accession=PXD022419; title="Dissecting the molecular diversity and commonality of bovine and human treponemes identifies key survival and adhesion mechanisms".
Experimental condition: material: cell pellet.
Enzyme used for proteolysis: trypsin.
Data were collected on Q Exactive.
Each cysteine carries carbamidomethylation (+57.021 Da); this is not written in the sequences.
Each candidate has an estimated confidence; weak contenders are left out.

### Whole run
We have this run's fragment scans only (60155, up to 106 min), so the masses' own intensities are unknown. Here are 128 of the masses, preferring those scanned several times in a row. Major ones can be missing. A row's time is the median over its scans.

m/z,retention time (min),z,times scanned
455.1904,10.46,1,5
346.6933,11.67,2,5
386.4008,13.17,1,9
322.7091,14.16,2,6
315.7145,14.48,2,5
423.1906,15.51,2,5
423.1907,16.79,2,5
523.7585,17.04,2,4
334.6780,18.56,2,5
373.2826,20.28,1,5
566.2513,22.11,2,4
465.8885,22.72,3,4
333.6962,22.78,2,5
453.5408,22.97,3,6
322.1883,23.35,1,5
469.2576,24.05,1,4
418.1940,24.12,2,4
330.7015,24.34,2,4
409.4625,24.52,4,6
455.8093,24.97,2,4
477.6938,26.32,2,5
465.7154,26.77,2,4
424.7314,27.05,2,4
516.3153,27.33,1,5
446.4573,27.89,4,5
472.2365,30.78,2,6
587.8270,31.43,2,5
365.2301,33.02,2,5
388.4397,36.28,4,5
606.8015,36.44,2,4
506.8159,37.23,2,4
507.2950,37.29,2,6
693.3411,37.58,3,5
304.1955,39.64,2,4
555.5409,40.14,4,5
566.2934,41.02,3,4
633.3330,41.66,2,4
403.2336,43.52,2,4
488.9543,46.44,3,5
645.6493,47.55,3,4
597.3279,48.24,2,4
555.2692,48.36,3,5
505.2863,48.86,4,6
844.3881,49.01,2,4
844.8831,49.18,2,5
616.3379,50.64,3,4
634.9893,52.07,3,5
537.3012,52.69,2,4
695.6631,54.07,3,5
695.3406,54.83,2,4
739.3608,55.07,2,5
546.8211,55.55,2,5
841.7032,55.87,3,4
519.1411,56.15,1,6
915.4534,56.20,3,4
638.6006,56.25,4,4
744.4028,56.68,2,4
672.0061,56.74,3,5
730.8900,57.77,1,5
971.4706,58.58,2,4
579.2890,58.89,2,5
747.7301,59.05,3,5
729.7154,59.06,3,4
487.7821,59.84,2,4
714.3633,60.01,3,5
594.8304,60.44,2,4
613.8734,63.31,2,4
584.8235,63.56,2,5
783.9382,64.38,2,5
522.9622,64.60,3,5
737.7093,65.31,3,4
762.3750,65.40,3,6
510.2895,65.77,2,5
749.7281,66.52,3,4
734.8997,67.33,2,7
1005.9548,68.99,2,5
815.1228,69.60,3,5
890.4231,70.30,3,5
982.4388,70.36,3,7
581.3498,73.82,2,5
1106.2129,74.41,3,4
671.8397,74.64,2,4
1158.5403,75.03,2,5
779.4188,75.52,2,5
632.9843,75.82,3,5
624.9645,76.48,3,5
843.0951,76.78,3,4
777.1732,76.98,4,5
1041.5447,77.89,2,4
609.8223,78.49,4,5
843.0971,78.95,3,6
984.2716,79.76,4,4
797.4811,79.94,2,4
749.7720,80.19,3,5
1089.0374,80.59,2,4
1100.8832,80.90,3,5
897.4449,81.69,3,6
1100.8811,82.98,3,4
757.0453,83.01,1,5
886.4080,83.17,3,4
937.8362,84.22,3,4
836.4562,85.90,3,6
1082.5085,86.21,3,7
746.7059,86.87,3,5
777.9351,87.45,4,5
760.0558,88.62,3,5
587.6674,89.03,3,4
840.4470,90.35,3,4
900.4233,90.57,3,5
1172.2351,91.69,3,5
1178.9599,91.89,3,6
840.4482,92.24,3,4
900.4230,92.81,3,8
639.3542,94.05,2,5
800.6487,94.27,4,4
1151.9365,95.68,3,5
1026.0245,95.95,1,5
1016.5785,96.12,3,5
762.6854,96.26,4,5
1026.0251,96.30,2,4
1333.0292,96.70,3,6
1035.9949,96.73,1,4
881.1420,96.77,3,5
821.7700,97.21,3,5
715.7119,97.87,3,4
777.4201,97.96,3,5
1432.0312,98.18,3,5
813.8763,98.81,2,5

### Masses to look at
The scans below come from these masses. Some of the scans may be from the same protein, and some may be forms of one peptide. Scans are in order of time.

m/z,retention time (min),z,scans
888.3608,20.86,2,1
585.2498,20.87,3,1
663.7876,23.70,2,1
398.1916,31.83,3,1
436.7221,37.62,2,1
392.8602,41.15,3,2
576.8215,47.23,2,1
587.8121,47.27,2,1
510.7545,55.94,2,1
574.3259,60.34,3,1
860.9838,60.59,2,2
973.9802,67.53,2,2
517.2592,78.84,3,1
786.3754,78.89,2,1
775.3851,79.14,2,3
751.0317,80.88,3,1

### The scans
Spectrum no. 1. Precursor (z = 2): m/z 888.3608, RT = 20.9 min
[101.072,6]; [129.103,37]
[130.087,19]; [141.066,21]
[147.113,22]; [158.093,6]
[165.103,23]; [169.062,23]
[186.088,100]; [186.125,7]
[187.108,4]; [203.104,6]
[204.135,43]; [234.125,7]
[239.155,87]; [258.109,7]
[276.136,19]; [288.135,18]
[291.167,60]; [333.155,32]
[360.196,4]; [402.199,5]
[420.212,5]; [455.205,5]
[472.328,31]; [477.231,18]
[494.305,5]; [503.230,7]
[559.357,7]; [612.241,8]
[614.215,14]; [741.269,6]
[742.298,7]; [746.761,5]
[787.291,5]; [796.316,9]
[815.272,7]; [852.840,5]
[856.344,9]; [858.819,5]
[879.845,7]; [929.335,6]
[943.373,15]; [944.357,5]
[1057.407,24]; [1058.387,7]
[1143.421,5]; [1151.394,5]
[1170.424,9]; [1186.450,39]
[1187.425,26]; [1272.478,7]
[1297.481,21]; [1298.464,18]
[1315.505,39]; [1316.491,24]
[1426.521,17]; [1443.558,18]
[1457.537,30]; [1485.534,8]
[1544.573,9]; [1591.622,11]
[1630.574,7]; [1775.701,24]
Best match: ANFQEENSNNEGESGK with a sodium ion in place of a proton (+21.982 Da); the site is not settled
Confidence: probable, 90%
Other possibilities: none
Fragment annotation:
[101.072,6] Q immonium; [129.103,37] y1-H2O
[130.087,19] y1-NH3; [141.066,21] ?
[147.113,22] y1; [158.093,6] a2
[165.103,23] ?; [169.062,23] b2-NH3
[186.088,100] b2; [186.125,7] y2-H2O
[187.108,4] y2-NH3; [203.104,6] ?
[204.135,43] y2; [234.125,7] ?
[239.155,87] ?; [258.109,7] internal QE
[276.136,19] internal FQ; [288.135,18] ?
[291.167,60] y3; [333.155,32] b3
[360.196,4] ?; [402.199,5] y4-H2O
[420.212,5] y4; [455.205,5] ?
[472.328,31] ?; [477.231,18] y5
[494.305,5] ?; [503.230,7] ?
[559.357,7] ?; [612.241,8] ?
[614.215,14] ?; [741.269,6] ?
[742.298,7] y7; [746.761,5] ?
[787.291,5] ?; [796.316,9] ?
[815.272,7] ?; [852.840,5] y15^2+
[856.344,9] y8; [858.819,5] ?
[879.845,7] prec-NH3^2+; [929.335,6] ?
[943.373,15] y9; [944.357,5] ?
[1057.407,24] y10; [1058.387,7] ?
[1143.421,5] ?; [1151.394,5] ?
[1170.424,9] ?; [1186.450,39] y11
[1187.425,26] ?; [1272.478,7] ?
[1297.481,21] y12-H2O; [1298.464,18] y12-NH3
[1315.505,39] y12; [1316.491,24] ?
[1426.521,17] y13-NH3; [1443.558,18] y13
[1457.537,30] ?; [1485.534,8] b13
[1544.573,9] ?; [1591.622,11] ?
[1630.574,7] ?; [1775.701,24] prec

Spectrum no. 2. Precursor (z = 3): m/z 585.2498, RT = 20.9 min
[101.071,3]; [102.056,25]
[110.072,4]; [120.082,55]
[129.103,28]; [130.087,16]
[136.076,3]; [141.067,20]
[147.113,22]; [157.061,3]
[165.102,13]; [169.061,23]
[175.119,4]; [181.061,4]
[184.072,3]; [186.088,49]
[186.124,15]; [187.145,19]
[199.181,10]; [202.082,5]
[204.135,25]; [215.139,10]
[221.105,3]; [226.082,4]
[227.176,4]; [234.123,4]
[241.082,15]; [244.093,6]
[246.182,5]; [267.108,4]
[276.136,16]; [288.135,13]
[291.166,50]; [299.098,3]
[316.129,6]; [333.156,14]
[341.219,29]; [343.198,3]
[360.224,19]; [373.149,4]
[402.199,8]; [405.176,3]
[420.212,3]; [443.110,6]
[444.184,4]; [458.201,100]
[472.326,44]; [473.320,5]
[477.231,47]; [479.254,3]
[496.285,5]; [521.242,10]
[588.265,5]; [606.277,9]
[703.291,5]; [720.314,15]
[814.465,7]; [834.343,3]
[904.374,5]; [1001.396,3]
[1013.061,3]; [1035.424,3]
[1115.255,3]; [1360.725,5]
Compared with scan 1, this peptide measures about 21.98 Da lighter. Shared peaks include that scan's b2, b3, y1, y2, y3, y4 and y5. Shifted by that mass: that scan's y7 to 720.314, y10 to 1035.424.
Best match: ANFQEENSNNEGESGK
Confidence: confident, 99%
Other possibilities: none
Fragment annotation:
[101.071,3] Q immonium; [102.056,25] E immonium
[110.072,4] ?; [120.082,55] F immonium
[129.103,28] y1-H2O; [130.087,16] y1-NH3
[136.076,3] ?; [141.067,20] ?
[147.113,22] y1; [157.061,3] ?
[165.102,13] ?; [169.061,23] b2-NH3
[175.119,4] ?; [181.061,4] ?
[184.072,3] internal NS-H2O; [186.088,49] b2
[186.124,15] y2-H2O; [187.145,19] ?
[199.181,10] ?; [202.082,5] internal NS
[204.135,25] y2; [215.139,10] ?
[221.105,3] ?; [226.082,4] internal EN-H2O
[227.176,4] ?; [234.123,4] ?
[241.082,15] ?; [244.093,6] internal EN
[246.182,5] ?; [267.108,4] ?
[276.136,16] internal FQ; [288.135,13] ?
[291.166,50] y3; [299.098,3] ?
[316.129,6] b3-NH3; [333.156,14] b3
[341.219,29] ?; [343.198,3] ?
[360.224,19] ?; [373.149,4] ?
[402.199,8] y4-H2O; [405.176,3] internal FQE
[420.212,3] y4; [443.110,6] ?
[444.184,4] b4-NH3; [458.201,100] ?
[472.326,44] ?; [473.320,5] ?
[477.231,47] y5; [479.254,3] ?
[496.285,5] ?; [521.242,10] ?
[588.265,5] y6-H2O; [606.277,9] y6
[703.291,5] y7-NH3; [720.314,15] y7
[814.465,7] ?; [834.343,3] ?
[904.374,5] y9-NH3; [1001.396,3] ?
[1013.061,3] ?; [1035.424,3] y10
[1115.255,3] ?; [1360.725,5] ?

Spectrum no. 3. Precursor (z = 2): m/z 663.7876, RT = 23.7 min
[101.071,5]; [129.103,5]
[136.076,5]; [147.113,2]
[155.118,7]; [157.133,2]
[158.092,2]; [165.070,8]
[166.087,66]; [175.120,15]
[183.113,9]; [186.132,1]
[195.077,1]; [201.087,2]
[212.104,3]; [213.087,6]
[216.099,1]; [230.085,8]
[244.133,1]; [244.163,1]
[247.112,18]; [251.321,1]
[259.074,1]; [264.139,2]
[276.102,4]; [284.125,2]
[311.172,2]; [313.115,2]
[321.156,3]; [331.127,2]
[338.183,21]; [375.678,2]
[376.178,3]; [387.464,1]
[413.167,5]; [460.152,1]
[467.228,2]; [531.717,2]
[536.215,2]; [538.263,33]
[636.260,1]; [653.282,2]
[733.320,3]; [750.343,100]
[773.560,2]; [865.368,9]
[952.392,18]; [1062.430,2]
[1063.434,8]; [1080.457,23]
Best match: VM[Oxidation]QSDPDAEYR
Confidence: confident, 99%
Other possibilities: none
Fragment annotation:
[101.071,5] Q immonium; [129.103,5] ?
[136.076,5] Y immonium; [147.113,2] ?
[155.118,7] ?; [157.133,2] ?
[158.092,2] y1-NH3; [165.070,8] ?
[166.087,66] ?; [175.120,15] y1
[183.113,9] b2-CH4SO; [186.132,1] ?
[195.077,1] ?; [201.087,2] internal AE
[212.104,3] ?; [213.087,6] internal DP
[216.099,1] internal QS; [230.085,8] ?
[244.133,1] ?; [244.163,1] ?
[247.112,18] b2; [251.321,1] ?
[259.074,1] ?; [264.139,2] ?
[276.102,4] internal M[Oxidation]Q; [284.125,2] internal PDA
[311.172,2] b3-CH4SO; [313.115,2] internal QSD-H2O
[321.156,3] y2-NH3; [331.127,2] internal QSD
[338.183,21] y2; [375.678,2] y6^2+
[376.178,3] ?; [387.464,1] ?
[413.167,5] internal PDAE; [460.152,1] ?
[467.228,2] y3; [531.717,2] ?
[536.215,2] ?; [538.263,33] y4
[636.260,1] y5-NH3; [653.282,2] y5
[733.320,3] y6-NH3; [750.343,100] y6
[773.560,2] ?; [865.368,9] y7
[952.392,18] y8; [1062.430,2] ?
[1063.434,8] y9-NH3; [1080.457,23] y9

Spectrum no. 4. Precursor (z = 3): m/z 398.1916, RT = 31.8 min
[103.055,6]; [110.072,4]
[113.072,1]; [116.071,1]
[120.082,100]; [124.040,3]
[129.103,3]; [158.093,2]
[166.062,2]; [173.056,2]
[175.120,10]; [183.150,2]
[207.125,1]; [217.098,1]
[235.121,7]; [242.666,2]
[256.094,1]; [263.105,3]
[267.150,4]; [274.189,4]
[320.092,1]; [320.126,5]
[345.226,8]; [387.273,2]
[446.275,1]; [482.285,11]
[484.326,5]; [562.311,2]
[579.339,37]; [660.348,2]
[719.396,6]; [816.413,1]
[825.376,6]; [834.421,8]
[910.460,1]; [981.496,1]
Best match: FFDGM[Oxidation]PHAVR
Confidence: confident, 98%
Other possibilities: none
Fragment annotation:
[103.055,6] ?; [110.072,4] H immonium
[113.072,1] ?; [116.071,1] ?
[120.082,100] F immonium; [124.040,3] ?
[129.103,3] ?; [158.093,2] y1-NH3
[166.062,2] ?; [173.056,2] internal DG
[175.120,10] y1; [183.150,2] ?
[207.125,1] internal PH-CO; [217.098,1] ?
[235.121,7] internal PH; [242.666,2] ?
[256.094,1] ?; [263.105,3] internal FD
[267.150,4] a2; [274.189,4] y2
[320.092,1] internal DGM[Oxidation]; [320.126,5] internal FDG
[345.226,8] y3; [387.273,2] ?
[446.275,1] ?; [482.285,11] y4
[484.326,5] ?; [562.311,2] y5-NH3
[579.339,37] y5; [660.348,2] ?
[719.396,6] y7-CH4SO; [816.413,1] ?
[825.376,6] ?; [834.421,8] y8-CH4SO
[910.460,1] ?; [981.496,1] y9-CH4SO

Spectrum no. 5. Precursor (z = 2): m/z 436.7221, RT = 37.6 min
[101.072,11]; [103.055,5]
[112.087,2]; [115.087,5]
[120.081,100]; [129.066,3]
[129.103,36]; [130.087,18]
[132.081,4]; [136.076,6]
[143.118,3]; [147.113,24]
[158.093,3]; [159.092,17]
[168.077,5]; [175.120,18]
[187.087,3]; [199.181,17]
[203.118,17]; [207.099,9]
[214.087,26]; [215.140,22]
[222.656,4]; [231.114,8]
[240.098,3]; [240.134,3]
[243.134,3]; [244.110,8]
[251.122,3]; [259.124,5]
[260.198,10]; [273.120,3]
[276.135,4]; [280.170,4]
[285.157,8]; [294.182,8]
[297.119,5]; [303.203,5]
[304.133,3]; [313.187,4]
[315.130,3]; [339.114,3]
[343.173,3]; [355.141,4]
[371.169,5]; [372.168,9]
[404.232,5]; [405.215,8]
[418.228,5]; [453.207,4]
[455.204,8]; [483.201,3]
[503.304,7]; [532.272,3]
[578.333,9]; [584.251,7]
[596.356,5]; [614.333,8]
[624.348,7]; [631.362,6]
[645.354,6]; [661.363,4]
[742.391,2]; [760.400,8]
Best match: FM[Oxidation]GVQFK
Confidence: confident, 98%
Other possibilities: none
Fragment annotation:
[101.072,11] Q immonium; [103.055,5] ?
[112.087,2] ?; [115.087,5] ?
[120.081,100] F immonium; [129.066,3] ?
[129.103,36] y1-H2O; [130.087,18] y1-NH3
[132.081,4] ?; [136.076,6] ?
[143.118,3] ?; [147.113,24] y1
[158.093,3] ?; [159.092,17] ?
[168.077,5] ?; [175.120,18] ?
[187.087,3] ?; [199.181,17] ?
[203.118,17] ?; [207.099,9] ?
[214.087,26] ?; [215.140,22] ?
[222.656,4] ?; [231.114,8] b2-CH4SO
[240.098,3] ?; [240.134,3] ?
[243.134,3] ?; [244.110,8] ?
[251.122,3] ?; [259.124,5] ?
[260.198,10] ?; [273.120,3] ?
[276.135,4] ?; [280.170,4] ?
[285.157,8] internal GVQ; [294.182,8] y2
[297.119,5] ?; [303.203,5] ?
[304.133,3] internal M[Oxidation]GV; [313.187,4] ?
[315.130,3] ?; [339.114,3] ?
[343.173,3] ?; [355.141,4] ?
[371.169,5] ?; [372.168,9] ?
[404.232,5] y3-H2O; [405.215,8] y3-NH3
[418.228,5] ?; [453.207,4] ?
[455.204,8] ?; [483.201,3] ?
[503.304,7] ?; [532.272,3] ?
[578.333,9] y5; [584.251,7] ?
[596.356,5] ?; [614.333,8] ?
[624.348,7] ?; [631.362,6] ?
[645.354,6] ?; [661.363,4] y6-CH4SO
[742.391,2] ?; [760.400,8] ?

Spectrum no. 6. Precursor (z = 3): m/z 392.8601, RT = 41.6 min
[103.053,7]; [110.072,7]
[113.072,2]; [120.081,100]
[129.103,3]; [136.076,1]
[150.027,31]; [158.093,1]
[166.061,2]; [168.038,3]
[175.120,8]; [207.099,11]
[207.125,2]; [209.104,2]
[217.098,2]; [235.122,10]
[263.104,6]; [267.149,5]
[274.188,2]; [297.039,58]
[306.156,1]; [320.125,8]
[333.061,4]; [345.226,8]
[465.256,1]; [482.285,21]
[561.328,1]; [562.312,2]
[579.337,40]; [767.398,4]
Compared with scan 4, the neutral mass is about 15.99 Da lighter. The peaks in common include scan 4's y1, y2, y3, y4 and y5.
Best match: FFDGMPHAVR
Confidence: confident, 98%
Other possibilities: none
Fragment annotation:
[103.053,7] ?; [110.072,7] H immonium
[113.072,2] ?; [120.081,100] F immonium
[129.103,3] ?; [136.076,1] ?
[150.027,31] ?; [158.093,1] y1-NH3
[166.061,2] ?; [168.038,3] ?
[175.120,8] y1; [207.099,11] ?
[207.125,2] internal PH-CO; [209.104,2] internal HA
[217.098,2] ?; [235.122,10] internal PH
[263.104,6] internal FD; [267.149,5] a2
[274.188,2] y2; [297.039,58] ?
[306.156,1] internal PHA; [320.125,8] internal FDG
[333.061,4] ?; [345.226,8] y3
[465.256,1] y4-NH3; [482.285,21] y4
[561.328,1] ?; [562.312,2] y5-NH3
[579.337,40] y5; [767.398,4] y7

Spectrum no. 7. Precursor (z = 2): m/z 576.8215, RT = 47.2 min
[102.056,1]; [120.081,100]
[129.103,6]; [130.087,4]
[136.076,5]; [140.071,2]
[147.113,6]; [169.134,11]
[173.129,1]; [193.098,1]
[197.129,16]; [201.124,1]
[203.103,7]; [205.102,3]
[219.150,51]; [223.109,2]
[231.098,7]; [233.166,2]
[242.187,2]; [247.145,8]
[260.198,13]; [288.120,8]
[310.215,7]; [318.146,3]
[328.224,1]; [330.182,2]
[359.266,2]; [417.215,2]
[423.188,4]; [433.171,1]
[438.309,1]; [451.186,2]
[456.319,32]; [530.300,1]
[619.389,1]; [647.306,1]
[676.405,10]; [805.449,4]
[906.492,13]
Best match: FVTEGYPVLK
Confidence: confident, 99%
Other possibilities: none
Fragment annotation:
[102.056,1] E immonium; [120.081,100] F immonium
[129.103,6] y1-H2O; [130.087,4] y1-NH3
[136.076,5] Y immonium; [140.071,2] ?
[147.113,6] y1; [169.134,11] internal PV-CO
[173.129,1] internal VT-CO; [193.098,1] ?
[197.129,16] internal PV; [201.124,1] internal VT
[203.103,7] internal TE-CO; [205.102,3] ?
[219.150,51] a2; [223.109,2] ?
[231.098,7] internal TE; [233.166,2] ?
[242.187,2] y2-H2O; [247.145,8] b2
[260.198,13] y2; [288.120,8] internal TEG
[310.215,7] internal PVL; [318.146,3] internal GYP
[328.224,1] ?; [330.182,2] b3-H2O
[359.266,2] y3; [417.215,2] internal GYPV
[423.188,4] ?; [433.171,1] ?
[438.309,1] y4-H2O; [451.186,2] internal TEGY
[456.319,32] y4; [530.300,1] ?
[619.389,1] y5; [647.306,1] ?
[676.405,10] y6; [805.449,4] y7
[906.492,13] y8

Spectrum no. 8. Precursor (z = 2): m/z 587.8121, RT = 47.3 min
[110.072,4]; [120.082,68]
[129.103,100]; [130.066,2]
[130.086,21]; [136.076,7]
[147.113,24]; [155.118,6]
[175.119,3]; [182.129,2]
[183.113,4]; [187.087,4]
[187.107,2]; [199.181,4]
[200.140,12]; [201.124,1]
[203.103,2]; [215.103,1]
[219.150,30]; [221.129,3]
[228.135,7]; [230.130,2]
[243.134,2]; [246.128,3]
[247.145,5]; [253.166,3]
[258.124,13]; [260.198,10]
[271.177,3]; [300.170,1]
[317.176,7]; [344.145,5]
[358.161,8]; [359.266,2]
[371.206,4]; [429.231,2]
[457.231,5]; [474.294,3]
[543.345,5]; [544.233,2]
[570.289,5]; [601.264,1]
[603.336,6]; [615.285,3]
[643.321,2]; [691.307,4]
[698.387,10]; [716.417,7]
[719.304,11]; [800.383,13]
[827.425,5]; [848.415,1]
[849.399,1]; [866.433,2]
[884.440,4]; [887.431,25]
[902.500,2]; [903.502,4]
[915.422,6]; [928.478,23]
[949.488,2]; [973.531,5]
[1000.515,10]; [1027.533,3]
Compared with scan 7, the neutral mass is about 21.98 Da heavier. The peaks in common include that scan's b2, y1, y2 and y3. Moved by the same mass: scan 7's y7 to 827.425, y8 to 928.478.
Best match: FVTEGYPVLK plus a sodium ion in place of a proton (+21.982 Da), site not determined
Confidence: probable, 90%
Other possibilities: none
Fragment annotation:
[110.072,4] ?; [120.082,68] F immonium
[129.103,100] y1-H2O; [130.066,2] ?
[130.086,21] y1-NH3; [136.076,7] Y immonium
[147.113,24] y1; [155.118,6] ?
[175.119,3] ?; [182.129,2] ?
[183.113,4] ?; [187.087,4] ?
[187.107,2] ?; [199.181,4] ?
[200.140,12] ?; [201.124,1] ?
[203.103,2] ?; [215.103,1] ?
[219.150,30] a2; [221.129,3] ?
[228.135,7] ?; [230.130,2] ?
[243.134,2] ?; [246.128,3] ?
[247.145,5] b2; [253.166,3] ?
[258.124,13] ?; [260.198,10] y2
[271.177,3] ?; [300.170,1] ?
[317.176,7] ?; [344.145,5] ?
[358.161,8] ?; [359.266,2] y3
[371.206,4] ?; [429.231,2] ?
[457.231,5] ?; [474.294,3] ?
[543.345,5] ?; [544.233,2] ?
[570.289,5] ?; [601.264,1] ?
[603.336,6] ?; [615.285,3] ?
[643.321,2] ?; [691.307,4] a6
[698.387,10] ?; [716.417,7] ?
[719.304,11] b6; [800.383,13] ?
[827.425,5] y7; [848.415,1] ?
[849.399,1] ?; [866.433,2] ?
[884.440,4] ?; [887.431,25] a8
[902.500,2] ?; [903.502,4] ?
[915.422,6] b8; [928.478,23] y8
[949.488,2] ?; [973.531,5] ?
[1000.515,10] ?; [1027.533,3] ?

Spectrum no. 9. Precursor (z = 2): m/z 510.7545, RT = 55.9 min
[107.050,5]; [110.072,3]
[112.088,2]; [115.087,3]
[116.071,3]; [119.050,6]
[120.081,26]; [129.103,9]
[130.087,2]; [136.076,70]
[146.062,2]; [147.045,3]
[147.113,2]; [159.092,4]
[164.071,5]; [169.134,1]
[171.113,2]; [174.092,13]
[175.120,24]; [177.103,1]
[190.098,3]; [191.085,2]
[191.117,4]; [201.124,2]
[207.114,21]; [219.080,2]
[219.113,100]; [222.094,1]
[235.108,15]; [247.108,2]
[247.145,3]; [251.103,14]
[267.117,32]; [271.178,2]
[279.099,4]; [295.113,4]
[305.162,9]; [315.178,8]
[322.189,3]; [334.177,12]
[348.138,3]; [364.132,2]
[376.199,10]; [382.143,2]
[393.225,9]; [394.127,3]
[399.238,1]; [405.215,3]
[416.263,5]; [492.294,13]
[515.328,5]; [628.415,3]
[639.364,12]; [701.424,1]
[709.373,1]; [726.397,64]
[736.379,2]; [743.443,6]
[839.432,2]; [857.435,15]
Best match: YMSFVAFR
Confidence: confident, 99%
Other possibilities: none
Fragment annotation:
[107.050,5] ?; [110.072,3] ?
[112.088,2] R-NH3 immonium; [115.087,3] ?
[116.071,3] ?; [119.050,6] ?
[120.081,26] F immonium; [129.103,9] ?
[130.087,2] ?; [136.076,70] Y immonium
[146.062,2] ?; [147.045,3] ?
[147.113,2] ?; [159.092,4] ?
[164.071,5] ?; [169.134,1] ?
[171.113,2] internal VA; [174.092,13] ?
[175.120,24] y1; [177.103,1] ?
[190.098,3] ?; [191.085,2] internal MS-CO
[191.117,4] internal AF-CO; [201.124,2] ?
[207.114,21] internal SF-CO; [219.080,2] internal MS
[219.113,100] internal AF; [222.094,1] ?
[235.108,15] internal SF; [247.108,2] ?
[247.145,3] internal FV; [251.103,14] ?
[267.117,32] a2; [271.178,2] ?
[279.099,4] ?; [295.113,4] b2
[305.162,9] y2-NH3; [315.178,8] ?
[322.189,3] y2; [334.177,12] internal SFV
[348.138,3] ?; [364.132,2] b3-H2O
[376.199,10] y3-NH3; [382.143,2] b3
[393.225,9] y3; [394.127,3] ?
[399.238,1] ?; [405.215,3] internal SFVA
[416.263,5] ?; [492.294,13] y4
[515.328,5] ?; [628.415,3] ?
[639.364,12] y5; [701.424,1] ?
[709.373,1] y6-NH3; [726.397,64] y6
[736.379,2] ?; [743.443,6] ?
[839.432,2] y7-H2O; [857.435,15] y7

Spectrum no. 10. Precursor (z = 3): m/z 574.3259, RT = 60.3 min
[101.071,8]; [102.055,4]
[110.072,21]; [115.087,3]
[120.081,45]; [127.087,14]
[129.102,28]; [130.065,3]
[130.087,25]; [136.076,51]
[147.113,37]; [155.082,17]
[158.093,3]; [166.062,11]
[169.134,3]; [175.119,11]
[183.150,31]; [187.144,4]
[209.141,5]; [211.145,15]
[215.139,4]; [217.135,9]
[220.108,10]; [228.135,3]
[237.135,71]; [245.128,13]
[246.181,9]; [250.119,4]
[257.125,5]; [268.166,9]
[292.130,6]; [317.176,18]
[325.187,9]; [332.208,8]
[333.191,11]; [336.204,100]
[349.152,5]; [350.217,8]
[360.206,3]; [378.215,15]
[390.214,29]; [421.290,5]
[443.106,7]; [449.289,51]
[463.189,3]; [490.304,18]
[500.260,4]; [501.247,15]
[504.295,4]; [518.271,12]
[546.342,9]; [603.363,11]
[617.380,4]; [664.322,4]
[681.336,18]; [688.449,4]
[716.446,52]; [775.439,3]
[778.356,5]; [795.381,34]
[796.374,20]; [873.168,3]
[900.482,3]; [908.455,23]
Best match: VHVLPLGPLNYQGWK
Confidence: confident, 99%
Other possibilities: none
Fragment annotation:
[101.071,8] Q immonium; [102.055,4] ?
[110.072,21] H immonium; [115.087,3] ?
[120.081,45] ?; [127.087,14] internal GP-CO
[129.102,28] y1-H2O; [130.065,3] ?
[130.087,25] y1-NH3; [136.076,51] Y immonium
[147.113,37] y1; [155.082,17] internal GP
[158.093,3] ?; [166.062,11] ?
[169.134,3] ?; [175.119,11] ?
[183.150,31] internal LP-CO; [187.144,4] ?
[209.141,5] a2; [211.145,15] internal LP
[215.139,4] ?; [217.135,9] ?
[220.108,10] ?; [228.135,3] internal LN
[237.135,71] b2; [245.128,13] ?
[246.181,9] ?; [250.119,4] ?
[257.125,5] ?; [268.166,9] internal PLG
[292.130,6] internal YQ; [317.176,18] ?
[325.187,9] internal PLN; [332.208,8] ?
[333.191,11] y2; [336.204,100] b3
[349.152,5] internal YQG; [350.217,8] internal HVL
[360.206,3] ?; [378.215,15] ?
[390.214,29] y3; [421.290,5] a4
[443.106,7] ?; [449.289,51] b4
[463.189,3] ?; [490.304,18] ?
[500.260,4] y4-H2O; [501.247,15] y4-NH3
[504.295,4] ?; [518.271,12] y4
[546.342,9] b5; [603.363,11] ?
[617.380,4] ?; [664.322,4] ?
[681.336,18] y5; [688.449,4] a7
[716.446,52] b7; [775.439,3] ?
[778.356,5] y6-NH3; [795.381,34] y6
[796.374,20] ?; [873.168,3] ?
[900.482,3] ?; [908.455,23] y7

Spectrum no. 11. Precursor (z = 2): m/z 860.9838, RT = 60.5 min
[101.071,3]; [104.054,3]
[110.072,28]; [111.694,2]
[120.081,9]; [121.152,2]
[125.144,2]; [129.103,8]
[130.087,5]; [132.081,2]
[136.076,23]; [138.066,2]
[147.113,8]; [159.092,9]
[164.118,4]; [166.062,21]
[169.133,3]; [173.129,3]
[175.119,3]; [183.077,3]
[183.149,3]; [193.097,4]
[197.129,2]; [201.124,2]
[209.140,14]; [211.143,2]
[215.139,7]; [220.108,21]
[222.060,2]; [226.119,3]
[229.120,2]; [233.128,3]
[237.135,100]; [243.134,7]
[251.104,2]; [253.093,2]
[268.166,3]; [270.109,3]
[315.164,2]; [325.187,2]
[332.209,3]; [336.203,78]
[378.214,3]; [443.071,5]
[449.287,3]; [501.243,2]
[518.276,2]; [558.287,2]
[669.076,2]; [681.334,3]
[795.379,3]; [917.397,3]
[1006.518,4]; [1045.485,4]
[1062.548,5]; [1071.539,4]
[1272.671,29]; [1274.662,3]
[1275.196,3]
Same neutral mass as scan 10, at another charge and at about the same time. Shared peaks include that scan's b2, b3, b4, y1, y4, y5 and y6.
Best match: VHVLPLGPLNYQGWK
Confidence: confident, 99%
Other possibilities: none
Fragment annotation:
[101.071,3] Q immonium; [104.054,3] ?
[110.072,28] H immonium; [111.694,2] ?
[120.081,9] ?; [121.152,2] ?
[125.144,2] ?; [129.103,8] y1-H2O
[130.087,5] y1-NH3; [132.081,2] ?
[136.076,23] Y immonium; [138.066,2] ?
[147.113,8] y1; [159.092,9] W immonium
[164.118,4] ?; [166.062,21] ?
[169.133,3] ?; [173.129,3] ?
[175.119,3] ?; [183.077,3] ?
[183.149,3] internal LP-CO; [193.097,4] ?
[197.129,2] ?; [201.124,2] ?
[209.140,14] a2; [211.143,2] internal LP
[215.139,7] ?; [220.108,21] ?
[222.060,2] ?; [226.119,3] ?
[229.120,2] ?; [233.128,3] ?
[237.135,100] b2; [243.134,7] ?
[251.104,2] ?; [253.093,2] ?
[268.166,3] internal PLG; [270.109,3] ?
[315.164,2] ?; [325.187,2] internal PLN
[332.209,3] ?; [336.203,78] b3
[378.214,3] ?; [443.071,5] ?
[449.287,3] b4; [501.243,2] y4-NH3
[518.276,2] y4; [558.287,2] ?
[669.076,2] ?; [681.334,3] y5
[795.379,3] y6; [917.397,3] ?
[1006.518,4] ?; [1045.485,4] ?
[1062.548,5] ?; [1071.539,4] ?
[1272.671,29] y11; [1274.662,3] ?
[1275.196,3] ?

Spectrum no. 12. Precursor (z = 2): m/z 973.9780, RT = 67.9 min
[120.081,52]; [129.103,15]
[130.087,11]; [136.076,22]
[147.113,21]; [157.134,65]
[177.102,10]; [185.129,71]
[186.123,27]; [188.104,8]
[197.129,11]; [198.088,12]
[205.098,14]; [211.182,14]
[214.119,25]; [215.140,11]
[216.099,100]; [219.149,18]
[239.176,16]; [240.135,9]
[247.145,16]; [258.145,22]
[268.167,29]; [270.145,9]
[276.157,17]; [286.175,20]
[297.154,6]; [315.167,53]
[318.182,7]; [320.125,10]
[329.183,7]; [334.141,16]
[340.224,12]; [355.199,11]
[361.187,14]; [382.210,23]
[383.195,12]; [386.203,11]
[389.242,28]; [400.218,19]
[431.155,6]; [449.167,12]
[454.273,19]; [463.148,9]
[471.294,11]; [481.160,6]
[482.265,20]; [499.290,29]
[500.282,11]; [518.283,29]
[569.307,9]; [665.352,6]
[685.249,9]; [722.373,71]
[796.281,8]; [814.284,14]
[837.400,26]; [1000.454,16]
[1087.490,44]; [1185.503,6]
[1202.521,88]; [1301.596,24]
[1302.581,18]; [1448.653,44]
Best match: ALTNVFVN[Deamidated]SYDGFELEK
Confidence: confident, 99%
Other possibilities: none
Fragment annotation:
[120.081,52] F immonium; [129.103,15] y1-H2O
[130.087,11] y1-NH3; [136.076,22] Y immonium
[147.113,21] y1; [157.134,65] a2
[177.102,10] internal GF-CO; [185.129,71] b2
[186.123,27] internal NV-CO; [188.104,8] internal TN-CO
[197.129,11] internal LT-H2O; [198.088,12] internal TN-H2O
[205.098,14] internal GF; [211.182,14] ?
[214.119,25] internal NV; [215.140,11] internal LT
[216.099,100] internal TN; [219.149,18] internal VF-CO
[239.176,16] ?; [240.135,9] ?
[247.145,16] internal VF; [258.145,22] y2-H2O
[268.167,29] b3-H2O; [270.145,9] ?
[276.157,17] y2; [286.175,20] b3
[297.154,6] internal TNV-H2O; [315.167,53] internal TNV
[318.182,7] ?; [320.125,10] internal DGF
[329.183,7] internal LTN; [334.141,16] internal GFE
[340.224,12] ?; [355.199,11] ?
[361.187,14] internal NVF; [382.210,23] b4-H2O
[383.195,12] b4-NH3; [386.203,11] ?
[389.242,28] y3; [400.218,19] b4
[431.155,6] ?; [449.167,12] internal DGFE
[454.273,19] ?; [463.148,9] ?
[471.294,11] a5; [481.160,6] internal N[Deamidated]SYD
[482.265,20] b5-NH3; [499.290,29] b5
[500.282,11] ?; [518.283,29] y4
[569.307,9] ?; [665.352,6] y5
[685.249,9] ?; [722.373,71] y6
[796.281,8] ?; [814.284,14] ?
[837.400,26] y7; [1000.454,16] y8
[1087.490,44] y9; [1185.503,6] y10-NH3
[1202.521,88] y10; [1301.596,24] y11
[1302.581,18] ?; [1448.653,44] y12

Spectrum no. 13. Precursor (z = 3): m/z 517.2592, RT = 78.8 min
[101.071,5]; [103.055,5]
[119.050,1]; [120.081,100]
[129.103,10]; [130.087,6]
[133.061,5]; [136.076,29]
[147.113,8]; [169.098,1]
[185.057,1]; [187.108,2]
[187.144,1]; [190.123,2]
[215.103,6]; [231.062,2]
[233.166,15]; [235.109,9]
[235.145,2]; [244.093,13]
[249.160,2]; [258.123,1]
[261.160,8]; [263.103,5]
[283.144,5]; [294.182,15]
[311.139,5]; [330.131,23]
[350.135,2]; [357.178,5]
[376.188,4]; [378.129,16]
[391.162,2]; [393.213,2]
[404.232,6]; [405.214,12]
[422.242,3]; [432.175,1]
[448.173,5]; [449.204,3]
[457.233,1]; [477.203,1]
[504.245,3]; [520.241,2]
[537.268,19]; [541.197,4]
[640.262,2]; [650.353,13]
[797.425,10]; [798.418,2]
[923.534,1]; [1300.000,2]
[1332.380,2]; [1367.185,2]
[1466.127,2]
Best match: VDDFYIFIDQFK
Confidence: confident, 99%
Other possibilities: none
Fragment annotation:
[101.071,5] Q immonium; [103.055,5] ?
[119.050,1] ?; [120.081,100] F immonium
[129.103,10] y1-H2O; [130.087,6] y1-NH3
[133.061,5] ?; [136.076,29] Y immonium
[147.113,8] y1; [169.098,1] ?
[185.057,1] ?; [187.108,2] a2
[187.144,1] ?; [190.123,2] ?
[215.103,6] b2; [231.062,2] internal DD
[233.166,15] internal IF-CO; [235.109,9] internal DF-CO
[235.145,2] ?; [244.093,13] internal DQ
[249.160,2] ?; [258.123,1] ?
[261.160,8] internal IF; [263.103,5] internal DF
[283.144,5] internal FY-CO; [294.182,15] y2
[311.139,5] internal FY; [330.131,23] b3
[350.135,2] ?; [357.178,5] internal IDQ
[376.188,4] internal FID; [378.129,16] internal DDF
[391.162,2] internal DQF; [393.213,2] ?
[404.232,6] y3-H2O; [405.214,12] y3-NH3
[422.242,3] y3; [432.175,1] ?
[448.173,5] ?; [449.204,3] a4
[457.233,1] ?; [477.203,1] b4
[504.245,3] internal FIDQ; [520.241,2] y4-NH3
[537.268,19] y4; [541.197,4] internal DDFY
[640.262,2] b5; [650.353,13] y5
[797.425,10] y6; [798.418,2] ?
[923.534,1] ?; [1300.000,2] ?
[1332.380,2] ?; [1367.185,2] ?
[1466.127,2] ?

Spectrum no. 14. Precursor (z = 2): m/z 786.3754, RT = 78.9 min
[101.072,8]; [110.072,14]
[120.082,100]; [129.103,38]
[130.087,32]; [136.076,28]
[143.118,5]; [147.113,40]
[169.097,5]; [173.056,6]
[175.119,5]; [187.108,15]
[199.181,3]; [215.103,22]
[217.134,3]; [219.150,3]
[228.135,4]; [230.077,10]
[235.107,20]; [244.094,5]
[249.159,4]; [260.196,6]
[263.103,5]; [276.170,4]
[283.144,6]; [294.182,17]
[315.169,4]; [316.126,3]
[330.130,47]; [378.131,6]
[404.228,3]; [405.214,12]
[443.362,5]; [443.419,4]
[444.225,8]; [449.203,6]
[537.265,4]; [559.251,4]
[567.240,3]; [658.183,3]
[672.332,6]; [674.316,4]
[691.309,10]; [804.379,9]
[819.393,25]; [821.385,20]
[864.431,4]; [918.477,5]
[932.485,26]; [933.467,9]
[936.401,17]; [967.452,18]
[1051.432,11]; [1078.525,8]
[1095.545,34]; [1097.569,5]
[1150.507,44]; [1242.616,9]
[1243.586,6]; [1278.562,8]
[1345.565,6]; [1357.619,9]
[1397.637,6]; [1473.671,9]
Relative to scan 13, the neutral mass is about 21.98 Da heavier. Shared peaks include scan 13's b2, b3, y1 and y2. Moved by the same mass: that scan's y4 to 559.251, y5 to 672.332, y6 to 819.393.
Best match: VDDFYIFIDQFK with a sodium ion in place of a proton (+21.982 Da) (unlocalised)
Confidence: probable, 90%
Other possibilities: none
Fragment annotation:
[101.072,8] Q immonium; [110.072,14] ?
[120.082,100] F immonium; [129.103,38] y1-H2O
[130.087,32] y1-NH3; [136.076,28] Y immonium
[143.118,5] ?; [147.113,40] y1
[169.097,5] ?; [173.056,6] ?
[175.119,5] ?; [187.108,15] a2
[199.181,3] ?; [215.103,22] b2
[217.134,3] ?; [219.150,3] ?
[228.135,4] ?; [230.077,10] ?
[235.107,20] internal DF-CO; [244.094,5] ?
[249.159,4] ?; [260.196,6] ?
[263.103,5] internal DF; [276.170,4] y2-H2O
[283.144,6] ?; [294.182,17] y2
[315.169,4] ?; [316.126,3] ?
[330.130,47] b3; [378.131,6] internal DDF
[404.228,3] y3-H2O; [405.214,12] y3-NH3
[443.362,5] ?; [443.419,4] ?
[444.225,8] ?; [449.203,6] ?
[537.265,4] ?; [559.251,4] y4
[567.240,3] ?; [658.183,3] ?
[672.332,6] y5; [674.316,4] ?
[691.309,10] ?; [804.379,9] ?
[819.393,25] y6; [821.385,20] ?
[864.431,4] ?; [918.477,5] ?
[932.485,26] y7; [933.467,9] ?
[936.401,17] ?; [967.452,18] ?
[1051.432,11] ?; [1078.525,8] y8-NH3
[1095.545,34] y8; [1097.569,5] ?
[1150.507,44] b9; [1242.616,9] y9
[1243.586,6] ?; [1278.562,8] b10
[1345.565,6] ?; [1357.619,9] ?
[1397.637,6] ?; [1473.671,9] ?

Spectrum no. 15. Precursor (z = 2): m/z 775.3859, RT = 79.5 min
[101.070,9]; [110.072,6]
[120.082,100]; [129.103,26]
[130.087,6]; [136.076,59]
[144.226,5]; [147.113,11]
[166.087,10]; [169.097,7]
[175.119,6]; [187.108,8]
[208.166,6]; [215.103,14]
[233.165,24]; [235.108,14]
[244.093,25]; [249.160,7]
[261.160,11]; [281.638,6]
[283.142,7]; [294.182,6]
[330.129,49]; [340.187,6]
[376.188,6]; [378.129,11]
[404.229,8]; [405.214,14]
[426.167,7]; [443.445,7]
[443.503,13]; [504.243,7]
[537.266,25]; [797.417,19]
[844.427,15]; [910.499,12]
The same neutral mass as scan 13, in a different charge state. Recurring here: scan 13's b2, b3, y1, y2, y4 and y6.
Best match: VDDFYIFIDQFK
Confidence: confident, 99%
Other possibilities: none
Fragment annotation:
[101.070,9] Q immonium; [110.072,6] ?
[120.082,100] F immonium; [129.103,26] y1-H2O
[130.087,6] y1-NH3; [136.076,59] Y immonium
[144.226,5] ?; [147.113,11] y1
[166.087,10] ?; [169.097,7] ?
[175.119,6] ?; [187.108,8] a2
[208.166,6] ?; [215.103,14] b2
[233.165,24] internal IF-CO; [235.108,14] ?
[244.093,25] internal DQ; [249.160,7] ?
[261.160,11] internal IF; [281.638,6] ?
[283.142,7] ?; [294.182,6] y2
[330.129,49] b3; [340.187,6] ?
[376.188,6] internal FID; [378.129,11] internal DDF
[404.229,8] y3-H2O; [405.214,14] y3-NH3
[426.167,7] internal DFY; [443.445,7] ?
[443.503,13] ?; [504.243,7] internal FIDQ
[537.266,25] y4; [797.417,19] y6
[844.427,15] ?; [910.499,12] y7

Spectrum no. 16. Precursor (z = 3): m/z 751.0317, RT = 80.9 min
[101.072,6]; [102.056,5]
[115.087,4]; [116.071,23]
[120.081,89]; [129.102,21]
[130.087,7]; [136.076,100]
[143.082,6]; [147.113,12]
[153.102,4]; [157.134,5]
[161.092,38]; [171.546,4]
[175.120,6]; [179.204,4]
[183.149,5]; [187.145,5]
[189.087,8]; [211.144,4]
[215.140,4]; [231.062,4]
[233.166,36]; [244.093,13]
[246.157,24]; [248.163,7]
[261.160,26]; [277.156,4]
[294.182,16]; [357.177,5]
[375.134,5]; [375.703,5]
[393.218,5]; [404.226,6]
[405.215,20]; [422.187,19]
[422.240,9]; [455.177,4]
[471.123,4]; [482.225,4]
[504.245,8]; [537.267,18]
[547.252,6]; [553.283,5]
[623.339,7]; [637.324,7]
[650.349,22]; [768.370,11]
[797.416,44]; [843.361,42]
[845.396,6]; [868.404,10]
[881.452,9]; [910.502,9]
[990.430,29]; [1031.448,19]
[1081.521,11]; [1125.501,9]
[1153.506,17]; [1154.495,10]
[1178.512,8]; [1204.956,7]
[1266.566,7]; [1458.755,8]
Against scan 15, the neutral mass is about 701.32 Da heavier. The peaks in common include scan 15's y1, y2, y4, y6 and y7. Shifted by that mass: scan 15's b3 to 1031.448 (b9 here).
Best match: TSPMERVDDFYIFIDQFK
Confidence: confident, 99%
Other possibilities: none
Fragment annotation:
[101.072,6] Q immonium; [102.056,5] E immonium
[115.087,4] ?; [116.071,23] ?
[120.081,89] F immonium; [129.102,21] y1-H2O
[130.087,7] y1-NH3; [136.076,100] Y immonium
[143.082,6] ?; [147.113,12] y1
[153.102,4] ?; [157.134,5] ?
[161.092,38] a2; [171.546,4] ?
[175.120,6] ?; [179.204,4] ?
[183.149,5] ?; [187.145,5] ?
[189.087,8] b2; [211.144,4] ?
[215.140,4] ?; [231.062,4] internal DD
[233.166,36] internal IF-CO; [244.093,13] internal DQ
[246.157,24] ?; [248.163,7] ?
[261.160,26] internal IF; [277.156,4] y2-NH3
[294.182,16] y2; [357.177,5] internal IDQ
[375.134,5] ?; [375.703,5] ?
[393.218,5] ?; [404.226,6] y3-H2O
[405.215,20] y3-NH3; [422.187,19] ?
[422.240,9] y3; [455.177,4] ?
[471.123,4] ?; [482.225,4] ?
[504.245,8] internal FIDQ; [537.267,18] y4
[547.252,6] ?; [553.283,5] ?
[623.339,7] ?; [637.324,7] ?
[650.349,22] y5; [768.370,11] ?
[797.416,44] y6; [843.361,42] ?
[845.396,6] ?; [868.404,10] ?
[881.452,9] ?; [910.502,9] y7
[990.430,29] ?; [1031.448,19] b9
[1081.521,11] ?; [1125.501,9] ?
[1153.506,17] ?; [1154.495,10] ?
[1178.512,8] b10; [1204.956,7] ?
[1266.566,7] ?; [1458.755,8] ?

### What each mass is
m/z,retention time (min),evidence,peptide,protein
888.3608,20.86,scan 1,"ANFQEENSNNEGESGK, carrying a sodium ion in place of a proton (+21.982 Da) at an undetermined site",Flagellar filament outer layer protein FlaA (A0A0B7GV46)
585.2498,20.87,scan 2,ANFQEENSNNEGESGK,Flagellar filament outer layer protein FlaA (A0A0B7GV46)
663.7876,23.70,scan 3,VM[Oxidation]QSDPDAEYR,Flagellar filament outer layer protein FlaA (A0A0B7GV46)
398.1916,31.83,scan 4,FFDGM[Oxidation]PHAVR,Flagellar filament outer layer protein FlaA (A0A0B7GV46)
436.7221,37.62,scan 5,FM[Oxidation]GVQFK,Flagellar filament outer layer protein FlaA (A0A0B7GV46)
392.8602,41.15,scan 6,FFDGMPHAVR,Flagellar filament outer layer protein FlaA (A0A0B7GV46)
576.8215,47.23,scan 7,FVTEGYPVLK,Flagellar filament outer layer protein FlaA (A0A0B7GV46)
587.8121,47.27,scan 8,"FVTEGYPVLK and a sodium ion in place of a proton (+21.982 Da), position not fixed by the fragments",Flagellar filament outer layer protein FlaA (A0A0B7GV46)
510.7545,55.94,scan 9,YMSFVAFR,Flagellar filament outer layer protein FlaA (A0A0B7GV46)
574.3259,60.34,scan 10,VHVLPLGPLNYQGWK,Flagellar filament outer layer protein FlaA (A0A0B7GV46)
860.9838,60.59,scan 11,VHVLPLGPLNYQGWK,Flagellar filament outer layer protein FlaA (A0A0B7GV46)
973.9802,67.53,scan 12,ALTNVFVN[Deamidated]SYDGFELEK,Flagellar filament outer layer protein FlaA (A0A0B7GV46)
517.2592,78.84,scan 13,VDDFYIFIDQFK,Flagellar filament outer layer protein FlaA (A0A0B7GV46)
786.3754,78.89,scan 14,"VDDFYIFIDQFK plus a sodium ion in place of a proton (+21.982 Da), site not determined",Flagellar filament outer layer protein FlaA (A0A0B7GV46)
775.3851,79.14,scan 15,VDDFYIFIDQFK,Flagellar filament outer layer protein FlaA (A0A0B7GV46)
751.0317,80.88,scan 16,TSPMERVDDFYIFIDQFK,Flagellar filament outer layer protein FlaA (A0A0B7GV46)

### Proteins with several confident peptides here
- Scans 1, 2, 3, 4, 5, 6, 7, 8, 9, 10, 11, 12, 13, 14, 15 and 16: 10 peptides of Flagellar filament outer layer protein FlaA (FUT82_03550, A0A0B7GV46, Treponema phagedenis). These scans cover residues 52-89, 144-158, 180-187 and 190-240 of its 240 residues.